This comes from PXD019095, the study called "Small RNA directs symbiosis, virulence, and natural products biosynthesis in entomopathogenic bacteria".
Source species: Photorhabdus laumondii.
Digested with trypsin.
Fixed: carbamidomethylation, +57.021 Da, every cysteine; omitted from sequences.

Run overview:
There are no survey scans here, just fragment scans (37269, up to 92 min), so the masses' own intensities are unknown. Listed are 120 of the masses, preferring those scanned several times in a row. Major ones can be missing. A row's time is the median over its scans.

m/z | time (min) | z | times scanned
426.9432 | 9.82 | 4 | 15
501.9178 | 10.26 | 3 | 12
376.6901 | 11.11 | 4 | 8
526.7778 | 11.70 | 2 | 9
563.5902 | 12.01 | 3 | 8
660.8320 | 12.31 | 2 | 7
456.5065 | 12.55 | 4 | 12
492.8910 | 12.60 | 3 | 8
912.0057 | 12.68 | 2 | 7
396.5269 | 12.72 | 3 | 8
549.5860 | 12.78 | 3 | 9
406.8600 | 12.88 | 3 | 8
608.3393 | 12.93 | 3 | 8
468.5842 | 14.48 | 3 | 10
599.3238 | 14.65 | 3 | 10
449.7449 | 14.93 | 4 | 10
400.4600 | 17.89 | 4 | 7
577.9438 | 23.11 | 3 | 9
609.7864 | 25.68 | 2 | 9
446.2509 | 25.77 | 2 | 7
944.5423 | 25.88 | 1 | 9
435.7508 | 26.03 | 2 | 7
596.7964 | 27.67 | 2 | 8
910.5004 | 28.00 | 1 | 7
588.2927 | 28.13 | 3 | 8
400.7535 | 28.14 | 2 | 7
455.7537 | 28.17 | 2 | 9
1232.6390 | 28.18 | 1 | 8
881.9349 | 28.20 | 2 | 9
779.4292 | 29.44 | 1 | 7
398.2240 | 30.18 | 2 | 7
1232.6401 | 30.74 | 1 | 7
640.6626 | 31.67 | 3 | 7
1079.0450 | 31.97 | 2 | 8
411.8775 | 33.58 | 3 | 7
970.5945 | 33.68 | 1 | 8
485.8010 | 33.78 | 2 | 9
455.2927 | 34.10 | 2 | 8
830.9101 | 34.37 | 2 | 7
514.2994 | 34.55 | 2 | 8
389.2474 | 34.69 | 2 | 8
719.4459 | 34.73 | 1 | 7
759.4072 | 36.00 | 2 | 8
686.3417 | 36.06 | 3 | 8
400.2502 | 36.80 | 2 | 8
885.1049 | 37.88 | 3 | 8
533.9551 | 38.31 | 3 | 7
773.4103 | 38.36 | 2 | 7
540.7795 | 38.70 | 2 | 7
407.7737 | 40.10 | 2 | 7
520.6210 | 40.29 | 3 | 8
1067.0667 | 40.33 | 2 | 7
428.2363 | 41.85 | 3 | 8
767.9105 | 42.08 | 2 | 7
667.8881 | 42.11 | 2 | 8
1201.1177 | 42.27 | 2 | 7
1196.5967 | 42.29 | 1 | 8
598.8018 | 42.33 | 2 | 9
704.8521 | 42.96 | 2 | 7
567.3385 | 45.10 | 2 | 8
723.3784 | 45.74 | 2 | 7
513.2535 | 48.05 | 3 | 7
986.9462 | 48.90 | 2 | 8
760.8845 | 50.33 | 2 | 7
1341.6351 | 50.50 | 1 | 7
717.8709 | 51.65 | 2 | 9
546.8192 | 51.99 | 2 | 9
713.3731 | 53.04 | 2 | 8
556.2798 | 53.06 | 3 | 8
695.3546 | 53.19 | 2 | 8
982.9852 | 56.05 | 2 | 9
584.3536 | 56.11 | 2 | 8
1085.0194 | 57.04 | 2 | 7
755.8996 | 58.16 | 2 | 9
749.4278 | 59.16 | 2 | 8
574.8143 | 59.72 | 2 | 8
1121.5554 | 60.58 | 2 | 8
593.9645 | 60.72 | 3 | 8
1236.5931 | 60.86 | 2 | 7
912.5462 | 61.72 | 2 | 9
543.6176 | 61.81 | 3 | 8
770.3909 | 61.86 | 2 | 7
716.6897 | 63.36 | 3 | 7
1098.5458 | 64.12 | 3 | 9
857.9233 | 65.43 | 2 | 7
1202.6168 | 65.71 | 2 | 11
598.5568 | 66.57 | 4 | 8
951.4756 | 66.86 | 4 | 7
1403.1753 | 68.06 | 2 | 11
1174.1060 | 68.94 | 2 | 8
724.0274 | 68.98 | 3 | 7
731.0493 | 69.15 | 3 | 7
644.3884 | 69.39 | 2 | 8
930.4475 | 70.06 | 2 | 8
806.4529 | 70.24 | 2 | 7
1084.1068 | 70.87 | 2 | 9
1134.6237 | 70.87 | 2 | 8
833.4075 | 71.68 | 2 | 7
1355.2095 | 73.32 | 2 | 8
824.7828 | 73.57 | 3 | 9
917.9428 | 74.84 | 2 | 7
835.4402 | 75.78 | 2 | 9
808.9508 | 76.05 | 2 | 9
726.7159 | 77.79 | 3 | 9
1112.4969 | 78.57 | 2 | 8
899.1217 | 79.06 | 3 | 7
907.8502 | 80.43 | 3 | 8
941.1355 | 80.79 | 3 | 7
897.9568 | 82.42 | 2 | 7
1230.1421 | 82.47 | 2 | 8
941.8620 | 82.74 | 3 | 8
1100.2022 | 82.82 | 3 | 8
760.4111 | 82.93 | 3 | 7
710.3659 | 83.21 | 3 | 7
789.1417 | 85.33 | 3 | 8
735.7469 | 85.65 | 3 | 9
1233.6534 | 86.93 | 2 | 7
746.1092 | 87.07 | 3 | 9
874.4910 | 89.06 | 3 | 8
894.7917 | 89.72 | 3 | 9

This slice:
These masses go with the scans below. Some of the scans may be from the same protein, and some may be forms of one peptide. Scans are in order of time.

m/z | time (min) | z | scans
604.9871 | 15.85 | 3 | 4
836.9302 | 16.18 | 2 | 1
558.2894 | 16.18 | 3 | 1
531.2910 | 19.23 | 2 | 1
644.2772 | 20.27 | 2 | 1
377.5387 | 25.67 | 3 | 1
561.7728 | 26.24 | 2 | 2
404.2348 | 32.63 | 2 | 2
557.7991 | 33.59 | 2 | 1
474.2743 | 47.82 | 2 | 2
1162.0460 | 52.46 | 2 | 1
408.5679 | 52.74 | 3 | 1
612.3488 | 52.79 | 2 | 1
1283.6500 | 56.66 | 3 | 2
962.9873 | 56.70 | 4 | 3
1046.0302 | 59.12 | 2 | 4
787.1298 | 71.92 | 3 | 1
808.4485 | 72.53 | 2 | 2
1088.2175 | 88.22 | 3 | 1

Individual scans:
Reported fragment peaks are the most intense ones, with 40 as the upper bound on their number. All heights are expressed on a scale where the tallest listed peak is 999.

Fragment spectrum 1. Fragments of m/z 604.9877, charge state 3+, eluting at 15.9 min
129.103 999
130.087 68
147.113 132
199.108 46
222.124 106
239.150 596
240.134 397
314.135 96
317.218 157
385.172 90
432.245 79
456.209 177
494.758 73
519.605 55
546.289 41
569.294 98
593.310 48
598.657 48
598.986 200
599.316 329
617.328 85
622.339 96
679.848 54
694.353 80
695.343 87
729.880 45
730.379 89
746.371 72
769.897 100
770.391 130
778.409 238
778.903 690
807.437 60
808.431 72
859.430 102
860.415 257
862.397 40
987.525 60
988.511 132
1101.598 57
Proposed peptides: unassigned

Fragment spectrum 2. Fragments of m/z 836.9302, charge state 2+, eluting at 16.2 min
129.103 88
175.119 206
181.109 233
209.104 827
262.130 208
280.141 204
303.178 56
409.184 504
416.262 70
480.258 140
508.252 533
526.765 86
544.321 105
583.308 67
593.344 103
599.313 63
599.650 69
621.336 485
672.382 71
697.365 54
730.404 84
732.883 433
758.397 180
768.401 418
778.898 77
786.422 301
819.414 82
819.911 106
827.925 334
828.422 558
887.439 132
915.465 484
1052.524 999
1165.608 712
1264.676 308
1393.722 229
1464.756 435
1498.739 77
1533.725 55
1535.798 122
Proposed peptides:
* HAAEVLHENQGALQR (99%)
What each peak is:
129.103 88 n/a
175.119 206 y1
181.109 233 a2
209.104 827 b2
262.130 208 b3-H2O
280.141 204 b3
303.178 56 y2
409.184 504 b4
416.262 70 y3
480.258 140 a5
508.252 533 b5
526.765 86 y9++
544.321 105 y5
583.308 67 y10++
593.344 103 a6
599.313 63 n/a
599.650 69 n/a
621.336 485 b6
672.382 71 y6
697.365 54 y12++
730.404 84 a7
732.883 433 y13++
758.397 180 b7
768.401 418 y14++
778.898 77 n/a
786.422 301 y7
819.414 82 n/a
819.911 106 n/a
827.925 334 parent-H2O++
828.422 558 parent-NH3++
887.439 132 b8
915.465 484 y8
1052.524 999 y9
1165.608 712 y10
1264.676 308 y11
1393.722 229 y12
1464.756 435 y13
1498.739 77 b14
1533.725 55 n/a
1535.798 122 y14

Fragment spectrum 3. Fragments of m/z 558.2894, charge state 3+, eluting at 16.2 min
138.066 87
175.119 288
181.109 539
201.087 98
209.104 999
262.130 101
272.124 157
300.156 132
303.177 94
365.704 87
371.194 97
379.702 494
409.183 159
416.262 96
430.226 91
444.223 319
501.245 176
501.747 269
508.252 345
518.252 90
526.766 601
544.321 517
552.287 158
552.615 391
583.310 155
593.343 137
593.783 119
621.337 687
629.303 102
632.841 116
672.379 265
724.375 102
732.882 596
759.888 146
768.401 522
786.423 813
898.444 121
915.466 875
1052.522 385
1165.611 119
The same neutral mass as scan 2, in a different charge state and at about the same time. The peaks in common include that scan's y7, y8, y9, y9++, y10, y10++, y13++ and y14++.
Proposed peptides:
* HAAEVLHENQGALQR (99%)
What each peak is:
138.066 87 n/a
175.119 288 y1
181.109 539 a2
201.087 98 AE internal
209.104 999 b2
262.130 101 b3-H2O
272.124 157 AAE internal
300.156 132 AEV internal
303.177 94 y2
365.704 87 n/a
371.194 97 AAEV internal
379.702 494 b7++
409.183 159 b4
416.262 96 y3
430.226 91 n/a
444.223 319 b8++
501.245 176 b9++
501.747 269 n/a
508.252 345 b5
518.252 90 y9-NH3++
526.766 601 y9++
544.321 517 y5
552.287 158 parent-H2O+++
552.615 391 parent-NH3+++
583.310 155 y10++
593.343 137 a6
593.783 119 b11++
621.337 687 b6
629.303 102 b12++
632.841 116 y11++
672.379 265 y6
724.375 102 y13-NH3++
732.882 596 y13++
759.888 146 y14-NH3++
768.401 522 y14++
786.423 813 y7
898.444 121 y8-NH3
915.466 875 y8
1052.522 385 y9
1165.611 119 y10

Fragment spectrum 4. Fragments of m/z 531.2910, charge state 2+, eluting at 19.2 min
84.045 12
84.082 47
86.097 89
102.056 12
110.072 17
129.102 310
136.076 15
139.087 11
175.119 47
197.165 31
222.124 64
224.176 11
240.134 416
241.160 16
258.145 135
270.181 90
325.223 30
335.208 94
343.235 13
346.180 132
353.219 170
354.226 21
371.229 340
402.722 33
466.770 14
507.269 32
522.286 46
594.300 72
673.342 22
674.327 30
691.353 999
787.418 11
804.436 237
Proposed peptides:
* EKLPSGFQR (99%)
What each peak is:
84.045 12 imm. E-H2O
84.082 47 imm. K-NH3
86.097 89 imm. L/I
102.056 12 a1
110.072 17 n/a
129.102 310 n/a
136.076 15 n/a
139.087 11 n/a
175.119 47 y1
197.165 31 n/a
222.124 64 n/a
224.176 11 n/a
240.134 416 b2-H2O
241.160 16 n/a
258.145 135 b2
270.181 90 n/a
325.223 30 n/a
335.208 94 n/a
343.235 13 a3
346.180 132 y6++
353.219 170 b3-H2O
354.226 21 b3-H2O 13C
371.229 340 b3
402.722 33 y7++
466.770 14 y8++
507.269 32 y4
522.286 46 parent-H2O++
594.300 72 y5
673.342 22 y6-H2O
674.327 30 y6-NH3
691.353 999 y6
787.418 11 y7-NH3
804.436 237 y7

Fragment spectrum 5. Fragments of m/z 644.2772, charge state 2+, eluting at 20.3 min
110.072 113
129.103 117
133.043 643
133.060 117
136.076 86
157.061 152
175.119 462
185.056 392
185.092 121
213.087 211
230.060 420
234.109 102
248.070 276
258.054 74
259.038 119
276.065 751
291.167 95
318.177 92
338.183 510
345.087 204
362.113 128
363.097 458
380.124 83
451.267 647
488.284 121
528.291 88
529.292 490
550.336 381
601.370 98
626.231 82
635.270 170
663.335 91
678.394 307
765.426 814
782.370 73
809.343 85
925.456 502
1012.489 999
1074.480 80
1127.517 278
Proposed peptides:
* CDSCSQVLYR (99%)
What each peak is:
110.072 113 n/a
129.103 117 n/a
133.043 643 a1
133.060 117 n/a
136.076 86 imm. Y
157.061 152 n/a
175.119 462 y1
185.056 392 n/a
185.092 121 n/a
213.087 211 n/a
230.060 420 n/a
234.109 102 n/a
248.070 276 a2
258.054 74 b2-H2O
259.038 119 n/a
276.065 751 b2
291.167 95 n/a
318.177 92 n/a
338.183 510 y2
345.087 204 b3-H2O
362.113 128 n/a
363.097 458 b3
380.124 83 n/a
451.267 647 y3
488.284 121 n/a
528.291 88 n/a
529.292 490 n/a
550.336 381 y4
601.370 98 n/a
626.231 82 n/a
635.270 170 parent-H2O++
663.335 91 n/a
678.394 307 y5
765.426 814 y6
782.370 73 n/a
809.343 85 n/a
925.456 502 y7
1012.489 999 y8
1074.480 80 n/a
1127.517 278 y9

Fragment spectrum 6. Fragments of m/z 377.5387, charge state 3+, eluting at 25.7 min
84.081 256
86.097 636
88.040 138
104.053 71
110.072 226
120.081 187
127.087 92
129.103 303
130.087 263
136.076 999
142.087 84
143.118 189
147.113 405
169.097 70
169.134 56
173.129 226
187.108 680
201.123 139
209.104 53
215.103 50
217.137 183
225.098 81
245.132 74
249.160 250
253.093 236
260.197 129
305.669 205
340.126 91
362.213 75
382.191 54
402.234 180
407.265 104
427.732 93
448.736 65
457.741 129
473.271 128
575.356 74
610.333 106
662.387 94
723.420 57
Proposed peptides:
* YIMLHAPSAK (99%)
What each peak is:
84.081 256 imm. K-NH3
86.097 636 imm. L/I
88.040 138 n/a
104.053 71 imm. M
110.072 226 imm. H
120.081 187 n/a
127.087 92 n/a
129.103 303 y1-H2O
130.087 263 y1-NH3
136.076 999 imm. Y
142.087 84 n/a
143.118 189 n/a
147.113 405 y1
169.097 70 AP internal
169.134 56 n/a
173.129 226 n/a
187.108 680 n/a
201.123 139 y2-NH3
209.104 53 HA internal
215.103 50 n/a
217.137 183 IM-CO internal
225.098 81 n/a
245.132 74 IM internal
249.160 250 a2
253.093 236 n/a
260.197 129 n/a
305.669 205 y6++
340.126 91 n/a
362.213 75 y7++
382.191 54 MLH internal
402.234 180 y4
407.265 104 n/a
427.732 93 y8++
448.736 65 n/a
457.741 129 n/a
473.271 128 y5
575.356 74 n/a
610.333 106 y6
662.387 94 n/a
723.420 57 y7

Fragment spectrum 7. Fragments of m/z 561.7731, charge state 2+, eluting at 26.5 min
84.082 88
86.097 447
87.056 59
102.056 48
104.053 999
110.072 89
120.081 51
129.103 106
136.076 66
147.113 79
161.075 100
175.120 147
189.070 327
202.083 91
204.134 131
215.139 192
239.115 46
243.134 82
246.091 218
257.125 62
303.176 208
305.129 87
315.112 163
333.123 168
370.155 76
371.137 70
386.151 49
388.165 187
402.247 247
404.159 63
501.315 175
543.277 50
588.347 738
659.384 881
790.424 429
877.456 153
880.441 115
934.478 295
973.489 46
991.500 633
Proposed peptides:
* MGGSMASVVGAR (99%)
What each peak is:
84.082 88 n/a
86.097 447 n/a
87.056 59 n/a
102.056 48 n/a
104.053 999 imm. M
110.072 89 n/a
120.081 51 n/a
129.103 106 n/a
136.076 66 n/a
147.113 79 n/a
161.075 100 a2
175.120 147 y1
189.070 327 b2
202.083 91 GGS internal
204.134 131 n/a
215.139 192 n/a
239.115 46 n/a
243.134 82 n/a
246.091 218 b3
257.125 62 n/a
303.176 208 y3
305.129 87 a4
315.112 163 b4-H2O
333.123 168 b4
370.155 76 n/a
371.137 70 n/a
386.151 49 n/a
388.165 187 n/a
402.247 247 y4
404.159 63 n/a
501.315 175 y5
543.277 50 n/a
588.347 738 y6
659.384 881 y7
790.424 429 y8
877.456 153 y9
880.441 115 n/a
934.478 295 y10
973.489 46 y11-H2O
991.500 633 y11

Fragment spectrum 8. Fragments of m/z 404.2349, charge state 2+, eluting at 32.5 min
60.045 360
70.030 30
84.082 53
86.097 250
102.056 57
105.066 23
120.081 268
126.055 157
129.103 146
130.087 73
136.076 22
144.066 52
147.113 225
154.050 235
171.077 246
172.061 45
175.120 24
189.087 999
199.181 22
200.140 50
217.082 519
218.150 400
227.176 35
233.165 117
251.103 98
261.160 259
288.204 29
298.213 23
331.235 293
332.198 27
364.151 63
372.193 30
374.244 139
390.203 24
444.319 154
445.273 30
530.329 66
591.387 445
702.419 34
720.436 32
Proposed peptides:
* SEFLLAK (99%)
What each peak is:
60.045 360 a1
70.030 30 n/a
84.082 53 imm. K-NH3
86.097 250 imm. L/I
102.056 57 imm. E
105.066 23 n/a
120.081 268 imm. F
126.055 157 n/a
129.103 146 y1-H2O
130.087 73 y1-NH3
136.076 22 n/a
144.066 52 n/a
147.113 225 y1
154.050 235 n/a
171.077 246 n/a
172.061 45 n/a
175.120 24 n/a
189.087 999 a2
199.181 22 LL-CO internal
200.140 50 y2-H2O
217.082 519 b2
218.150 400 y2
227.176 35 LL internal
233.165 117 FL-CO internal
251.103 98 n/a
261.160 259 FL internal
288.204 29 n/a
298.213 23 LLA internal
331.235 293 y3
332.198 27 n/a
364.151 63 b3
372.193 30 EFL-H2O internal
374.244 139 FLL internal
390.203 24 EFL internal
444.319 154 y4
445.273 30 n/a
530.329 66 n/a
591.387 445 y5
702.419 34 y6-H2O
720.436 32 y6

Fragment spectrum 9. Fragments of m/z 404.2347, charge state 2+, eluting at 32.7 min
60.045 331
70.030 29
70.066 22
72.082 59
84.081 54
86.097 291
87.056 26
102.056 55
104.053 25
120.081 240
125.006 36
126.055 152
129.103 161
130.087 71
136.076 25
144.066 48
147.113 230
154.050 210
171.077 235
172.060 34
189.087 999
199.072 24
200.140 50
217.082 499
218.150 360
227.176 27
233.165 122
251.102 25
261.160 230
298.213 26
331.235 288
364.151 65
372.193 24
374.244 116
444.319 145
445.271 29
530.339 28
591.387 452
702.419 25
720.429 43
Same precursor as scan 8 and at about the same time. Recurring here: that scan's b2, b3, y1, y2, y3, y4, y5 and y6.
Proposed peptides:
* SEFLLAK (99%)
What each peak is:
60.045 331 a1
70.030 29 n/a
70.066 22 n/a
72.082 59 n/a
84.081 54 imm. K-NH3
86.097 291 imm. L/I
87.056 26 n/a
102.056 55 imm. E
104.053 25 n/a
120.081 240 imm. F
125.006 36 n/a
126.055 152 n/a
129.103 161 y1-H2O
130.087 71 y1-NH3
136.076 25 n/a
144.066 48 n/a
147.113 230 y1
154.050 210 n/a
171.077 235 n/a
172.060 34 n/a
189.087 999 a2
199.072 24 b2-H2O
200.140 50 y2-H2O
217.082 499 b2
218.150 360 y2
227.176 27 LL internal
233.165 122 FL-CO internal
251.102 25 n/a
261.160 230 FL internal
298.213 26 LLA internal
331.235 288 y3
364.151 65 b3
372.193 24 n/a
374.244 116 FLL internal
444.319 145 y4
445.271 29 n/a
530.339 28 n/a
591.387 452 y5
702.419 25 y6-H2O
720.429 43 y6

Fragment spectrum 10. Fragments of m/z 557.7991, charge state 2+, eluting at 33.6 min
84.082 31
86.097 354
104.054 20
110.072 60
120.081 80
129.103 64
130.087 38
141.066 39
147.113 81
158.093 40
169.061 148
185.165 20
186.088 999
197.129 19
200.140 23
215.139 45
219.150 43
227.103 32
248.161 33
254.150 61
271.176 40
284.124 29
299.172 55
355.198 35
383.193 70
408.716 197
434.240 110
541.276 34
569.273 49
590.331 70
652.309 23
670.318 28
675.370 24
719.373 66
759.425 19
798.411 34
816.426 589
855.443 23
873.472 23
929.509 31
Proposed peptides:
* ANIPEGVWTK (99%)
What each peak is:
84.082 31 imm. K-NH3
86.097 354 imm. L/I
104.054 20 n/a
110.072 60 n/a
120.081 80 n/a
129.103 64 y1-H2O
130.087 38 y1-NH3
141.066 39 n/a
147.113 81 y1
158.093 40 a2
169.061 148 b2-NH3
185.165 20 n/a
186.088 999 b2
197.129 19 n/a
200.140 23 n/a
215.139 45 n/a
219.150 43 n/a
227.103 32 PE internal
248.161 33 y2
254.150 61 n/a
271.176 40 a3
284.124 29 PEG internal
299.172 55 b3
355.198 35 n/a
383.193 70 PEGV internal
408.716 197 y7++
434.240 110 y3
541.276 34 n/a
569.273 49 PEGVW internal
590.331 70 y5
652.309 23 n/a
670.318 28 PEGVWT internal
675.370 24 n/a
719.373 66 y6
759.425 19 n/a
798.411 34 y7-H2O
816.426 589 y7
855.443 23 n/a
873.472 23 n/a
929.509 31 y8

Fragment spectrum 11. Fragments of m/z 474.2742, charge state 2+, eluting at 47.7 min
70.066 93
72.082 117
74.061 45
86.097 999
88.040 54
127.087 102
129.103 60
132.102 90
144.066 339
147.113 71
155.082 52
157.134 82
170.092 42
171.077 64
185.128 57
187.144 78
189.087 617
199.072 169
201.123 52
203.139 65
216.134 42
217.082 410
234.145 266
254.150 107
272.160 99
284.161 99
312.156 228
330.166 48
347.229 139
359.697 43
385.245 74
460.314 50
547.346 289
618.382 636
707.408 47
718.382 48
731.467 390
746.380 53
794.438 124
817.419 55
Proposed peptides:
* DTLASLLSK (99%)
What each peak is:
70.066 93 n/a
72.082 117 n/a
74.061 45 imm. T
86.097 999 imm. L/I
88.040 54 a1
127.087 102 n/a
129.103 60 y1-H2O
132.102 90 n/a
144.066 339 n/a
147.113 71 y1
155.082 52 n/a
157.134 82 LA-CO internal
170.092 42 n/a
171.077 64 n/a
185.128 57 LA internal
187.144 78 n/a
189.087 617 a2
199.072 169 b2-H2O
201.123 52 SL internal
203.139 65 n/a
216.134 42 y2-H2O
217.082 410 b2
234.145 266 y2
254.150 107 LAS-H2O internal
272.160 99 LAS internal
284.161 99 n/a
312.156 228 b3-H2O
330.166 48 b3
347.229 139 y3
359.697 43 n/a
385.245 74 LASL internal
460.314 50 y4
547.346 289 y5
618.382 636 y6
707.408 47 n/a
718.382 48 n/a
731.467 390 y7
746.380 53 n/a
794.438 124 n/a
817.419 55 n/a

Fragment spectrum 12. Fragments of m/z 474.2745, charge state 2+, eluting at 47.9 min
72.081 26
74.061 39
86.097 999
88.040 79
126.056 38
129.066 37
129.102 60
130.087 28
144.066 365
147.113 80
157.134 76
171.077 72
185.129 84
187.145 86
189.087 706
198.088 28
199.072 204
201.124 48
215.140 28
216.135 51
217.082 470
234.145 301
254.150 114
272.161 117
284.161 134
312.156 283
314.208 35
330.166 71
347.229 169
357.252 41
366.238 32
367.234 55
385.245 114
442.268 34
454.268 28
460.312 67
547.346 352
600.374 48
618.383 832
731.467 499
The same precursor as scan 11 and at about the same time. Shared peaks include scan 11's b3, y1, y2, y3, y4, y5, y6 and y7.
Proposed peptides:
* DTLASLLSK (99%)
What each peak is:
72.081 26 n/a
74.061 39 imm. T
86.097 999 imm. L/I
88.040 79 a1
126.056 38 n/a
129.066 37 n/a
129.102 60 y1-H2O
130.087 28 y1-NH3
144.066 365 n/a
147.113 80 y1
157.134 76 LA-CO internal
171.077 72 n/a
185.129 84 LA internal
187.145 86 TL-CO internal
189.087 706 a2
198.088 28 n/a
199.072 204 b2-H2O
201.124 48 SL internal
215.140 28 TL internal
216.135 51 y2-H2O
217.082 470 b2
234.145 301 y2
254.150 114 LAS-H2O internal
272.161 117 LAS internal
284.161 134 n/a
312.156 283 b3-H2O
314.208 35 SLL internal
330.166 71 b3
347.229 169 y3
357.252 41 n/a
366.238 32 y7++
367.234 55 n/a
385.245 114 LASL internal
442.268 34 n/a
454.268 28 n/a
460.312 67 y4
547.346 352 y5
600.374 48 y6-H2O
618.383 832 y6
731.467 499 y7

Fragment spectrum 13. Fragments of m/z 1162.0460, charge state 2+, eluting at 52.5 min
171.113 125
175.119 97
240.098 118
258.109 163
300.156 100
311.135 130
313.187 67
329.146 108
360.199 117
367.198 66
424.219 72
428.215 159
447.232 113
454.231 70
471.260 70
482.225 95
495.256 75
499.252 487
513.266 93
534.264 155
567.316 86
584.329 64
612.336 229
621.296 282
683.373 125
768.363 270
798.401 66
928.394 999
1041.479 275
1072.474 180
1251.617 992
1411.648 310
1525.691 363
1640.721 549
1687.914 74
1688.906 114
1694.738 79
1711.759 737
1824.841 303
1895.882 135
Proposed peptides:
* AVEQALADNCPLICFSSSGGAR (99%)
What each peak is:
171.113 125 b2
175.119 97 y1
240.098 118 EQ-H2O internal
258.109 163 EQ internal
300.156 100 b3
311.135 130 EQA-H2O internal
313.187 67 QAL internal
329.146 108 EQA internal
360.199 117 y4
367.198 66 n/a
424.219 72 n/a
428.215 159 b4
447.232 113 y5
454.231 70 n/a
471.260 70 a5
482.225 95 b5-NH3
495.256 75 n/a
499.252 487 b5
513.266 93 n/a
534.264 155 y6
567.316 86 n/a
584.329 64 n/a
612.336 229 b6
621.296 282 y7
683.373 125 b7
768.363 270 y8
798.401 66 b8
928.394 999 y9
1041.479 275 y10
1072.474 180 b10
1251.617 992 y12
1411.648 310 y13
1525.691 363 y14
1640.721 549 y15
1687.914 74 n/a
1688.906 114 n/a
1694.738 79 y16-NH3
1711.759 737 y16
1824.841 303 y17
1895.882 135 y18

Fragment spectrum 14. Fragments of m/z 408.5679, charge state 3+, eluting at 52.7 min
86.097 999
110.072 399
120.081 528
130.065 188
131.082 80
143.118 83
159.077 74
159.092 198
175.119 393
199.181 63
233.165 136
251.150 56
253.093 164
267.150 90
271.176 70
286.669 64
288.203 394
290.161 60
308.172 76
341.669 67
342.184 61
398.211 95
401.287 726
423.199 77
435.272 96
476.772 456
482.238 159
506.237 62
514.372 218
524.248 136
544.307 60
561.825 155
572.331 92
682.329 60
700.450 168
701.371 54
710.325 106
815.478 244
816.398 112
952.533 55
Proposed peptides:
* TGIHDWLLLR (99%)
What each peak is:
86.097 999 imm. L/I
110.072 399 imm. H
120.081 528 n/a
130.065 188 n/a
131.082 80 a2
143.118 83 n/a
159.077 74 b2
159.092 198 imm. W
175.119 393 y1
199.181 63 n/a
233.165 136 n/a
251.150 56 IH internal
253.093 164 HD internal
267.150 90 n/a
271.176 70 y2-NH3
286.669 64 n/a
288.203 394 y2
290.161 60 n/a
308.172 76 GIH internal
341.669 67 n/a
342.184 61 n/a
398.211 95 n/a
401.287 726 y3
423.199 77 GIHD internal
435.272 96 n/a
476.772 456 y7++
482.238 159 n/a
506.237 62 b5-H2O
514.372 218 y4
524.248 136 b5
544.307 60 n/a
561.825 155 y9++
572.331 92 n/a
682.329 60 a6
700.450 168 y5
701.371 54 n/a
710.325 106 b6
815.478 244 y6
816.398 112 n/a
952.533 55 y7

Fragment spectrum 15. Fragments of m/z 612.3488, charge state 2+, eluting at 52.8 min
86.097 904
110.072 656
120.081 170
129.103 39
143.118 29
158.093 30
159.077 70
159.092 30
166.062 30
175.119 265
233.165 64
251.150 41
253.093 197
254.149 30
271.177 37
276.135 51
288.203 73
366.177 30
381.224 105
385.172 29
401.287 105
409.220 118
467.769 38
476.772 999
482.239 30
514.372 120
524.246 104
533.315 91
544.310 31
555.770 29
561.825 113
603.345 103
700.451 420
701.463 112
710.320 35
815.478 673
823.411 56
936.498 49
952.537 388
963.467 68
Same neutral mass as scan 14, at another charge and at about the same time. The peaks in common include scan 14's y2, y3, y4, y5, y6, y7, y7++ and y9++.
Proposed peptides:
* TGIHDWLLLR (99%)
What each peak is:
86.097 904 imm. L/I
110.072 656 imm. H
120.081 170 n/a
129.103 39 n/a
143.118 29 n/a
158.093 30 y1-NH3
159.077 70 b2
159.092 30 imm. W
166.062 30 n/a
175.119 265 y1
233.165 64 n/a
251.150 41 IH internal
253.093 197 HD internal
254.149 30 b3-H2O
271.177 37 y2-NH3
276.135 51 n/a
288.203 73 y2
366.177 30 IHD internal
381.224 105 a4
385.172 29 n/a
401.287 105 y3
409.220 118 b4
467.769 38 y7-H2O++
476.772 999 y7++
482.239 30 n/a
514.372 120 y4
524.246 104 b5
533.315 91 y8++
544.310 31 n/a
555.770 29 n/a
561.825 113 y9++
603.345 103 parent-H2O++
700.451 420 y5
701.463 112 y5 13C
710.320 35 b6
815.478 673 y6
823.411 56 b7
936.498 49 b8
952.537 388 y7
963.467 68 n/a

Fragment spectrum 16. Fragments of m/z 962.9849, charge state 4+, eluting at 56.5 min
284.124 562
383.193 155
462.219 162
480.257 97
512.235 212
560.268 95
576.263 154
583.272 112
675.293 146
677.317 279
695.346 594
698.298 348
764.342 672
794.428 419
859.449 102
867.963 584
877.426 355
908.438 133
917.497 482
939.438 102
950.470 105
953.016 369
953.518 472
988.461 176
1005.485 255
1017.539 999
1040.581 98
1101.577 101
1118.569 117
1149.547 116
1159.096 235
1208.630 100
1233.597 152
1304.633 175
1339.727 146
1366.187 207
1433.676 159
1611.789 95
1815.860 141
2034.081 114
Proposed peptides:
* LTHQSQPGTKPIVAEFVAEPADVEADIQISTNKEDA (99%)
What each peak is:
284.124 562 PAD internal
383.193 155 PADV internal
462.219 162 y4
480.257 97 b4
512.235 212 PADVE internal
560.268 95 n/a
576.263 154 y5
583.272 112 PADVEA internal
675.293 146 n/a
677.317 279 y6
695.346 594 b6
698.298 348 n/a
764.342 672 y7
794.428 419 b15++
859.449 102 n/a
867.963 584 b16++
877.426 355 y8
908.438 133 y17++
917.497 482 b17++
939.438 102 n/a
950.470 105 b9
953.016 369 b18++
953.518 472 b18++ 13C
988.461 176 y9-NH3
1005.485 255 y9
1017.539 999 b19++
1040.581 98 n/a
1101.577 101 b21++
1118.569 117 y10
1149.547 116 n/a
1159.096 235 b22++
1208.630 100 b23++
1233.597 152 y11
1304.633 175 y12
1339.727 146 n/a
1366.187 207 b26++
1433.676 159 y13
1611.789 95 n/a
1815.860 141 y17
2034.081 114 b19

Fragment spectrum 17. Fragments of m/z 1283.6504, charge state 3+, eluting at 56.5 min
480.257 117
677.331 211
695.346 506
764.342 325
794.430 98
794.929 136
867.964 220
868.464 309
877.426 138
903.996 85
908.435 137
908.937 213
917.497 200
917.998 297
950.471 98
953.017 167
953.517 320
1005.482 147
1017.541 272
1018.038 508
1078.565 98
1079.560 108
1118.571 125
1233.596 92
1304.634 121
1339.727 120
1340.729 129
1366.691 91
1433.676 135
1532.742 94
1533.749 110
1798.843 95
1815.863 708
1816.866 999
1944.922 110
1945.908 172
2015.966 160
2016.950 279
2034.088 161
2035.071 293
The same neutral mass as scan 16, at another charge and at about the same time. The peaks in common include scan 16's y8, y9, y10, y11, y12, y13, y17 and y17++.
Proposed peptides:
* LTHQSQPGTKPIVAEFVAEPADVEADIQISTNKEDA (99%)
What each peak is:
480.257 117 b4
677.331 211 n/a
695.346 506 b6
764.342 325 y7
794.430 98 b15++
794.929 136 b15++ 13C
867.964 220 b16++
868.464 309 b16++ 13C
877.426 138 y8
903.996 85 n/a
908.435 137 y17++
908.937 213 y17++ 13C
917.497 200 b17++
917.998 297 b17++ 13C
950.471 98 b9
953.017 167 b18++
953.517 320 b18++ 13C
1005.482 147 y9
1017.541 272 b19++
1018.038 508 b19++ 13C
1078.565 98 b10
1079.560 108 b10 13C
1118.571 125 y10
1233.596 92 y11
1304.634 121 y12
1339.727 120 n/a
1340.729 129 n/a
1366.691 91 n/a
1433.676 135 y13
1532.742 94 y14
1533.749 110 y14 13C
1798.843 95 y17-NH3
1815.863 708 y17
1816.866 999 y17 13C
1944.922 110 y18
1945.908 172 y18 13C
2015.966 160 n/a
2016.950 279 n/a
2034.088 161 n/a
2035.071 293 n/a

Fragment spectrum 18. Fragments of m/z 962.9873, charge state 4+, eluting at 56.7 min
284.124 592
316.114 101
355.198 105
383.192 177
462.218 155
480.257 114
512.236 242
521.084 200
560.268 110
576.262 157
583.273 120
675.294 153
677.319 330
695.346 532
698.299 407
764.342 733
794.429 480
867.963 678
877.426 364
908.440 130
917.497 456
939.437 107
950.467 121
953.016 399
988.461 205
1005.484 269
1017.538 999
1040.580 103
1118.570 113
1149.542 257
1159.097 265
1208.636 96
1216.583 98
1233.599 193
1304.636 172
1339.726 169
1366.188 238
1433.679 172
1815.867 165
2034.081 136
Same neutral mass as scan 17, at another charge and at about the same time. Shared peaks include scan 17's y8, y9, y10, y11, y12, y13, y17 and y17++.
Proposed peptides:
* LTHQSQPGTKPIVAEFVAEPADVEADIQISTNKEDA (99%)
What each peak is:
284.124 592 PAD internal
316.114 101 y3-H2O
355.198 105 n/a
383.192 177 PADV internal
462.218 155 y4
480.257 114 b4
512.236 242 PADVE internal
521.084 200 n/a
560.268 110 n/a
576.262 157 y5
583.273 120 PADVEA internal
675.294 153 n/a
677.319 330 y6
695.346 532 b6
698.299 407 n/a
764.342 733 y7
794.429 480 b15++
867.963 678 b16++
877.426 364 y8
908.440 130 y17++
917.497 456 b17++
939.437 107 n/a
950.467 121 b9
953.016 399 b18++
988.461 205 y9-NH3
1005.484 269 y9
1017.538 999 b19++
1040.580 103 n/a
1118.570 113 y10
1149.542 257 n/a
1159.097 265 b22++
1208.636 96 b23++
1216.583 98 y11-NH3
1233.599 193 y11
1304.636 172 y12
1339.726 169 n/a
1366.188 238 b26++
1433.679 172 y13
1815.867 165 y17
2034.081 136 b19

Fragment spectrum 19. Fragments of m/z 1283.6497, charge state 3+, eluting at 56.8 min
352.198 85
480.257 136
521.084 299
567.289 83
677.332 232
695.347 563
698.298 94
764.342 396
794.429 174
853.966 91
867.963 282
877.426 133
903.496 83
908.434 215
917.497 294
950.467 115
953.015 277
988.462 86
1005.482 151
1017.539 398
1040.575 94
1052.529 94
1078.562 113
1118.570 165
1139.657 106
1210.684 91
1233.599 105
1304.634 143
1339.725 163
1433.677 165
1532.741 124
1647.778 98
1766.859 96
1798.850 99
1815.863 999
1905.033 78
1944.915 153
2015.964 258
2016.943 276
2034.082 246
The same precursor as scan 17 and at about the same time. Recurring here: that scan's y10, y11, y12, y13, y14, y17, y17++ and y18.
Proposed peptides:
* LTHQSQPGTKPIVAEFVAEPADVEADIQISTNKEDA (99%)
What each peak is:
352.198 85 b3
480.257 136 b4
521.084 299 n/a
567.289 83 b5
677.332 232 n/a
695.347 563 b6
698.298 94 n/a
764.342 396 y7
794.429 174 b15++
853.966 91 n/a
867.963 282 b16++
877.426 133 y8
903.496 83 n/a
908.434 215 y17++
917.497 294 b17++
950.467 115 b9
953.015 277 b18++
988.462 86 y9-NH3
1005.482 151 y9
1017.539 398 b19++
1040.575 94 n/a
1052.529 94 n/a
1078.562 113 b10
1118.570 165 y10
1139.657 106 n/a
1210.684 91 n/a
1233.599 105 y11
1304.634 143 y12
1339.725 163 n/a
1433.677 165 y13
1532.741 124 y14
1647.778 98 y15
1766.859 96 n/a
1798.850 99 y17-NH3
1815.863 999 y17
1905.033 78 b18
1944.915 153 y18
2015.964 258 n/a
2016.943 276 n/a
2034.082 246 b19

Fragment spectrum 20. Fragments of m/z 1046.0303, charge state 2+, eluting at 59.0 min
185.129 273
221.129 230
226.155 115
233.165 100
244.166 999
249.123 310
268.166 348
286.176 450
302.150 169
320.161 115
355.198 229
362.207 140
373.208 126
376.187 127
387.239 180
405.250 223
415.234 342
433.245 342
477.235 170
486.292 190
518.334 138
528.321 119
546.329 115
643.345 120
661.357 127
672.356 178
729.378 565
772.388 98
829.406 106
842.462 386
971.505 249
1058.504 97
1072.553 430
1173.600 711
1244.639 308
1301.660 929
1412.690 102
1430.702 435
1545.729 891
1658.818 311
Proposed peptides:
* LATFLDEGATTELGGELEPK (99%)
What each peak is:
185.129 273 b2
221.129 230 TF-CO internal
226.155 115 y2-H2O
233.165 100 n/a
244.166 999 y2
249.123 310 TF internal
268.166 348 b3-H2O
286.176 450 b3
302.150 169 ATF-H2O internal
320.161 115 ATF internal
355.198 229 y3-H2O
362.207 140 TFL internal
373.208 126 y3
376.187 127 FLD internal
387.239 180 n/a
405.250 223 a4
415.234 342 b4-H2O
433.245 342 b4
477.235 170 TFLD internal
486.292 190 y4
518.334 138 a5
528.321 119 b5-H2O
546.329 115 b5
643.345 120 b6-H2O
661.357 127 b6
672.356 178 y6
729.378 565 y7
772.388 98 b7-H2O
829.406 106 b8-H2O
842.462 386 y8
971.505 249 y9
1058.504 97 n/a
1072.553 430 y10
1173.600 711 y11
1244.639 308 y12
1301.660 929 y13
1412.690 102 y14-H2O
1430.702 435 y14
1545.729 891 y15
1658.818 311 y16

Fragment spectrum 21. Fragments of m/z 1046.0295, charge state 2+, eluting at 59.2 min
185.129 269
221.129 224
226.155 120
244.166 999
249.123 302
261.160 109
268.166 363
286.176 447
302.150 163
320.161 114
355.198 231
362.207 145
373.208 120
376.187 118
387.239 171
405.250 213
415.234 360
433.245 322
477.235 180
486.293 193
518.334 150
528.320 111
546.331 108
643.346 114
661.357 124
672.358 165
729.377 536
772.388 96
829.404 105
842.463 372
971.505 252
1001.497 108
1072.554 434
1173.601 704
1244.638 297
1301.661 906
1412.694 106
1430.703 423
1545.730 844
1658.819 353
The same precursor as scan 20 and at about the same time. Shared peaks include that scan's y9, y10, y11, y12, y13, y14, y15 and y16.
Proposed peptides:
* LATFLDEGATTELGGELEPK (99%)
What each peak is:
185.129 269 b2
221.129 224 TF-CO internal
226.155 120 y2-H2O
244.166 999 y2
249.123 302 TF internal
261.160 109 FL internal
268.166 363 b3-H2O
286.176 447 b3
302.150 163 ATF-H2O internal
320.161 114 ATF internal
355.198 231 y3-H2O
362.207 145 TFL internal
373.208 120 y3
376.187 118 FLD internal
387.239 171 n/a
405.250 213 a4
415.234 360 b4-H2O
433.245 322 b4
477.235 180 TFLD internal
486.293 193 y4
518.334 150 a5
528.320 111 b5-H2O
546.331 108 b5
643.346 114 b6-H2O
661.357 124 b6
672.358 165 y6
729.377 536 y7
772.388 96 b7-H2O
829.404 105 b8-H2O
842.463 372 y8
971.505 252 y9
1001.497 108 b10-H2O
1072.554 434 y10
1173.601 704 y11
1244.638 297 y12
1301.661 906 y13
1412.694 106 y14-H2O
1430.703 423 y14
1545.730 844 y15
1658.819 353 y16

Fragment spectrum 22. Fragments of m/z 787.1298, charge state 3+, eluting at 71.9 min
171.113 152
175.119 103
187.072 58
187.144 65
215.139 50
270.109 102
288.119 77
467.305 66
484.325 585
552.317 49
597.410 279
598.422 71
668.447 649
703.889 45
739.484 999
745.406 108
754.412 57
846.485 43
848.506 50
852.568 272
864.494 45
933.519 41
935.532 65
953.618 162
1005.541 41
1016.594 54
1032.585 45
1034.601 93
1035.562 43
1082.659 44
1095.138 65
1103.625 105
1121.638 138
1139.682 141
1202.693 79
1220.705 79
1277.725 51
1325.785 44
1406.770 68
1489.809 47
Proposed peptides:
* VASGGILLHSVSVGETLAAIPLVR (99%)
What each peak is:
171.113 152 b2
175.119 103 y1
187.072 58 GE internal
187.144 65 TL-CO internal
215.139 50 TL internal
270.109 102 GET-H2O internal
288.119 77 GET internal
467.305 66 n/a
484.325 585 y4
552.317 49 b12-H2O++
597.410 279 y5
598.422 71 y5 13C
668.447 649 y6
703.889 45 b15++
739.484 999 y7
745.406 108 b16-H2O++
754.412 57 b16++
846.485 43 n/a
848.506 50 b9
852.568 272 y8
864.494 45 n/a
933.519 41 n/a
935.532 65 b10
953.618 162 y9
1005.541 41 n/a
1016.594 54 b11-H2O
1032.585 45 n/a
1034.601 93 b11
1035.562 43 n/a
1082.659 44 y10
1095.138 65 y22++
1103.625 105 b12-H2O
1121.638 138 b12
1139.682 141 y11
1202.693 79 b13-H2O
1220.705 79 b13
1277.725 51 b14
1325.785 44 y13
1406.770 68 b15
1489.809 47 b16-H2O

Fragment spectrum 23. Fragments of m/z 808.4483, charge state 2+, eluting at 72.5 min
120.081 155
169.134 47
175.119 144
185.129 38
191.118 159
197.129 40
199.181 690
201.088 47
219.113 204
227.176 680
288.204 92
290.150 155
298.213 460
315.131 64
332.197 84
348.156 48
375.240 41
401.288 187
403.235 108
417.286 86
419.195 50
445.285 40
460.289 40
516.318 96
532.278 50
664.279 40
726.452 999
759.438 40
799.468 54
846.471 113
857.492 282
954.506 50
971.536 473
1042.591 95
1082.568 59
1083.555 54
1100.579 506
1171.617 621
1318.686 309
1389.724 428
Proposed peptides:
* LIAFAENMPIDILR (99%)
What each peak is:
120.081 155 imm. F
169.134 47 n/a
175.119 144 y1
185.129 38 IA internal
191.118 159 AF-CO internal
197.129 40 n/a
199.181 690 a2
201.088 47 AE internal
219.113 204 AF internal
227.176 680 b2
288.204 92 y2
290.150 155 AFA internal
298.213 460 b3
315.131 64 AEN internal
332.197 84 IAF internal
348.156 48 FAE internal
375.240 41 n/a
401.288 187 y3
403.235 108 IAFA internal
417.286 86 a4
419.195 50 AFAE internal
445.285 40 b4
460.289 40 n/a
516.318 96 b5
532.278 50 n/a
664.279 40 n/a
726.452 999 y6
759.438 40 n/a
799.468 54 n/a
846.471 113 n/a
857.492 282 y7
954.506 50 y8-NH3
971.536 473 y8
1042.591 95 n/a
1082.568 59 b10-H2O
1083.555 54 b10-NH3
1100.579 506 b10
1171.617 621 y10
1318.686 309 y11
1389.724 428 y12

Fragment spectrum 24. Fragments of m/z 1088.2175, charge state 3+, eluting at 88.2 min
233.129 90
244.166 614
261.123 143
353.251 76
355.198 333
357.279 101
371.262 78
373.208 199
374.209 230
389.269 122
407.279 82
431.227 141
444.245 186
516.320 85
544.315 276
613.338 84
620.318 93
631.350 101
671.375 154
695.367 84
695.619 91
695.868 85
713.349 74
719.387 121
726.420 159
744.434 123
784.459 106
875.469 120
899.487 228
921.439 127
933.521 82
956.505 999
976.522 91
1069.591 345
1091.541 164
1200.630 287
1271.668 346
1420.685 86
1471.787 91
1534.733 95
Proposed peptides:
* GLPYISIMTDPTMGGVSASLAMLGDINIAEPK (99%)
What each peak is:
233.129 90 PY-CO internal
244.166 614 y2
261.123 143 PY internal
353.251 76 n/a
355.198 333 y3-H2O
357.279 101 n/a
371.262 78 n/a
373.208 199 y3
374.209 230 LPY internal
389.269 122 n/a
407.279 82 n/a
431.227 141 b4
444.245 186 y4
516.320 85 a5
544.315 276 b5
613.338 84 b6-H2O
620.318 93 n/a
631.350 101 b6
671.375 154 y6
695.367 84 n/a
695.619 91 n/a
695.868 85 n/a
713.349 74 n/a
719.387 121 n/a
726.420 159 b7-H2O
744.434 123 b7
784.459 106 y7
875.469 120 b8
899.487 228 y8
921.439 127 n/a
933.521 82 n/a
956.505 999 y9
976.522 91 b9
1069.591 345 y10
1091.541 164 b10
1200.630 287 y11
1271.668 346 y12
1420.685 86 b13
1471.787 91 y14
1534.733 95 b15

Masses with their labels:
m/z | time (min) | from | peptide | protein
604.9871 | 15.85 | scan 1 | unassigned | -
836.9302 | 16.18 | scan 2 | HAAEVLHENQGALQR | 3-deoxy-D-manno-octulosonic acid transferase (A0A6L9JQG0)
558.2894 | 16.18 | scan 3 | HAAEVLHENQGALQR | 3-deoxy-D-manno-octulosonic acid transferase (A0A6L9JQG0)
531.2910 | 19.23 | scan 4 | EKLPSGFQR | accD
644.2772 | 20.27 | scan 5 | CDSCSQVLYR | accD
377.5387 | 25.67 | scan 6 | YIMLHAPSAK | hisG
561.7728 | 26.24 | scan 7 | MGGSMASVVGAR | accD
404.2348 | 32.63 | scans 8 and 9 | SEFLLAK | accD
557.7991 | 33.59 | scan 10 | ANIPEGVWTK | accD
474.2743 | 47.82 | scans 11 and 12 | DTLASLLSK | accD
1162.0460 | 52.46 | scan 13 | AVEQALADNCPLICFSSSGGAR | accD
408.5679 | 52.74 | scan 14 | TGIHDWLLLR | sdhD
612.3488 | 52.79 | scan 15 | TGIHDWLLLR | sdhD
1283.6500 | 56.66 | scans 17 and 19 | LTHQSQPGTKPIVAEFVAEPADVEADIQISTNKEDA | accD
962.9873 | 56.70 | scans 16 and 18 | LTHQSQPGTKPIVAEFVAEPADVEADIQISTNKEDA | accD
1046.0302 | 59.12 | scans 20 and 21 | LATFLDEGATTELGGELEPK | accD
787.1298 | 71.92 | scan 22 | VASGGILLHSVSVGETLAAIPLVR | 3-deoxy-D-manno-octulosonic acid transferase (A0A6L9JQG0)
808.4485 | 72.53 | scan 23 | LIAFAENMPIDILR | hisG
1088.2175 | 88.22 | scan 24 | GLPYISIMTDPTMGGVSASLAMLGDINIAEPK | accD

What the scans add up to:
- Scans 2, 3 and 22: 2 peptides of 3-deoxy-D-manno-octulosonic acid transferase (GPY51_15950, A0A6L9JQG0). These scans cover residues 46-69 and 397-411 of its 425 residues.
- Scans 4, 5, 7, 8, 9, 10, 11, 12, 13, 16, 17, 18, 19, 20, 21 and 24: 10 peptides of Acetyl-coenzyme A carboxylase carboxyl transferase subunit beta (accD, Q7N2B5). These scans cover residues 19-38, 63-82, 132-143, 147-168, 193-224, 241-256 and 270-314 of its 314 residues.
- Scans 6 and 23: 2 peptides of ATP phosphoribosyltransferase (hisG, Q7N6I0). These scans cover residues 39-52 and 228-237 of its 299 residues.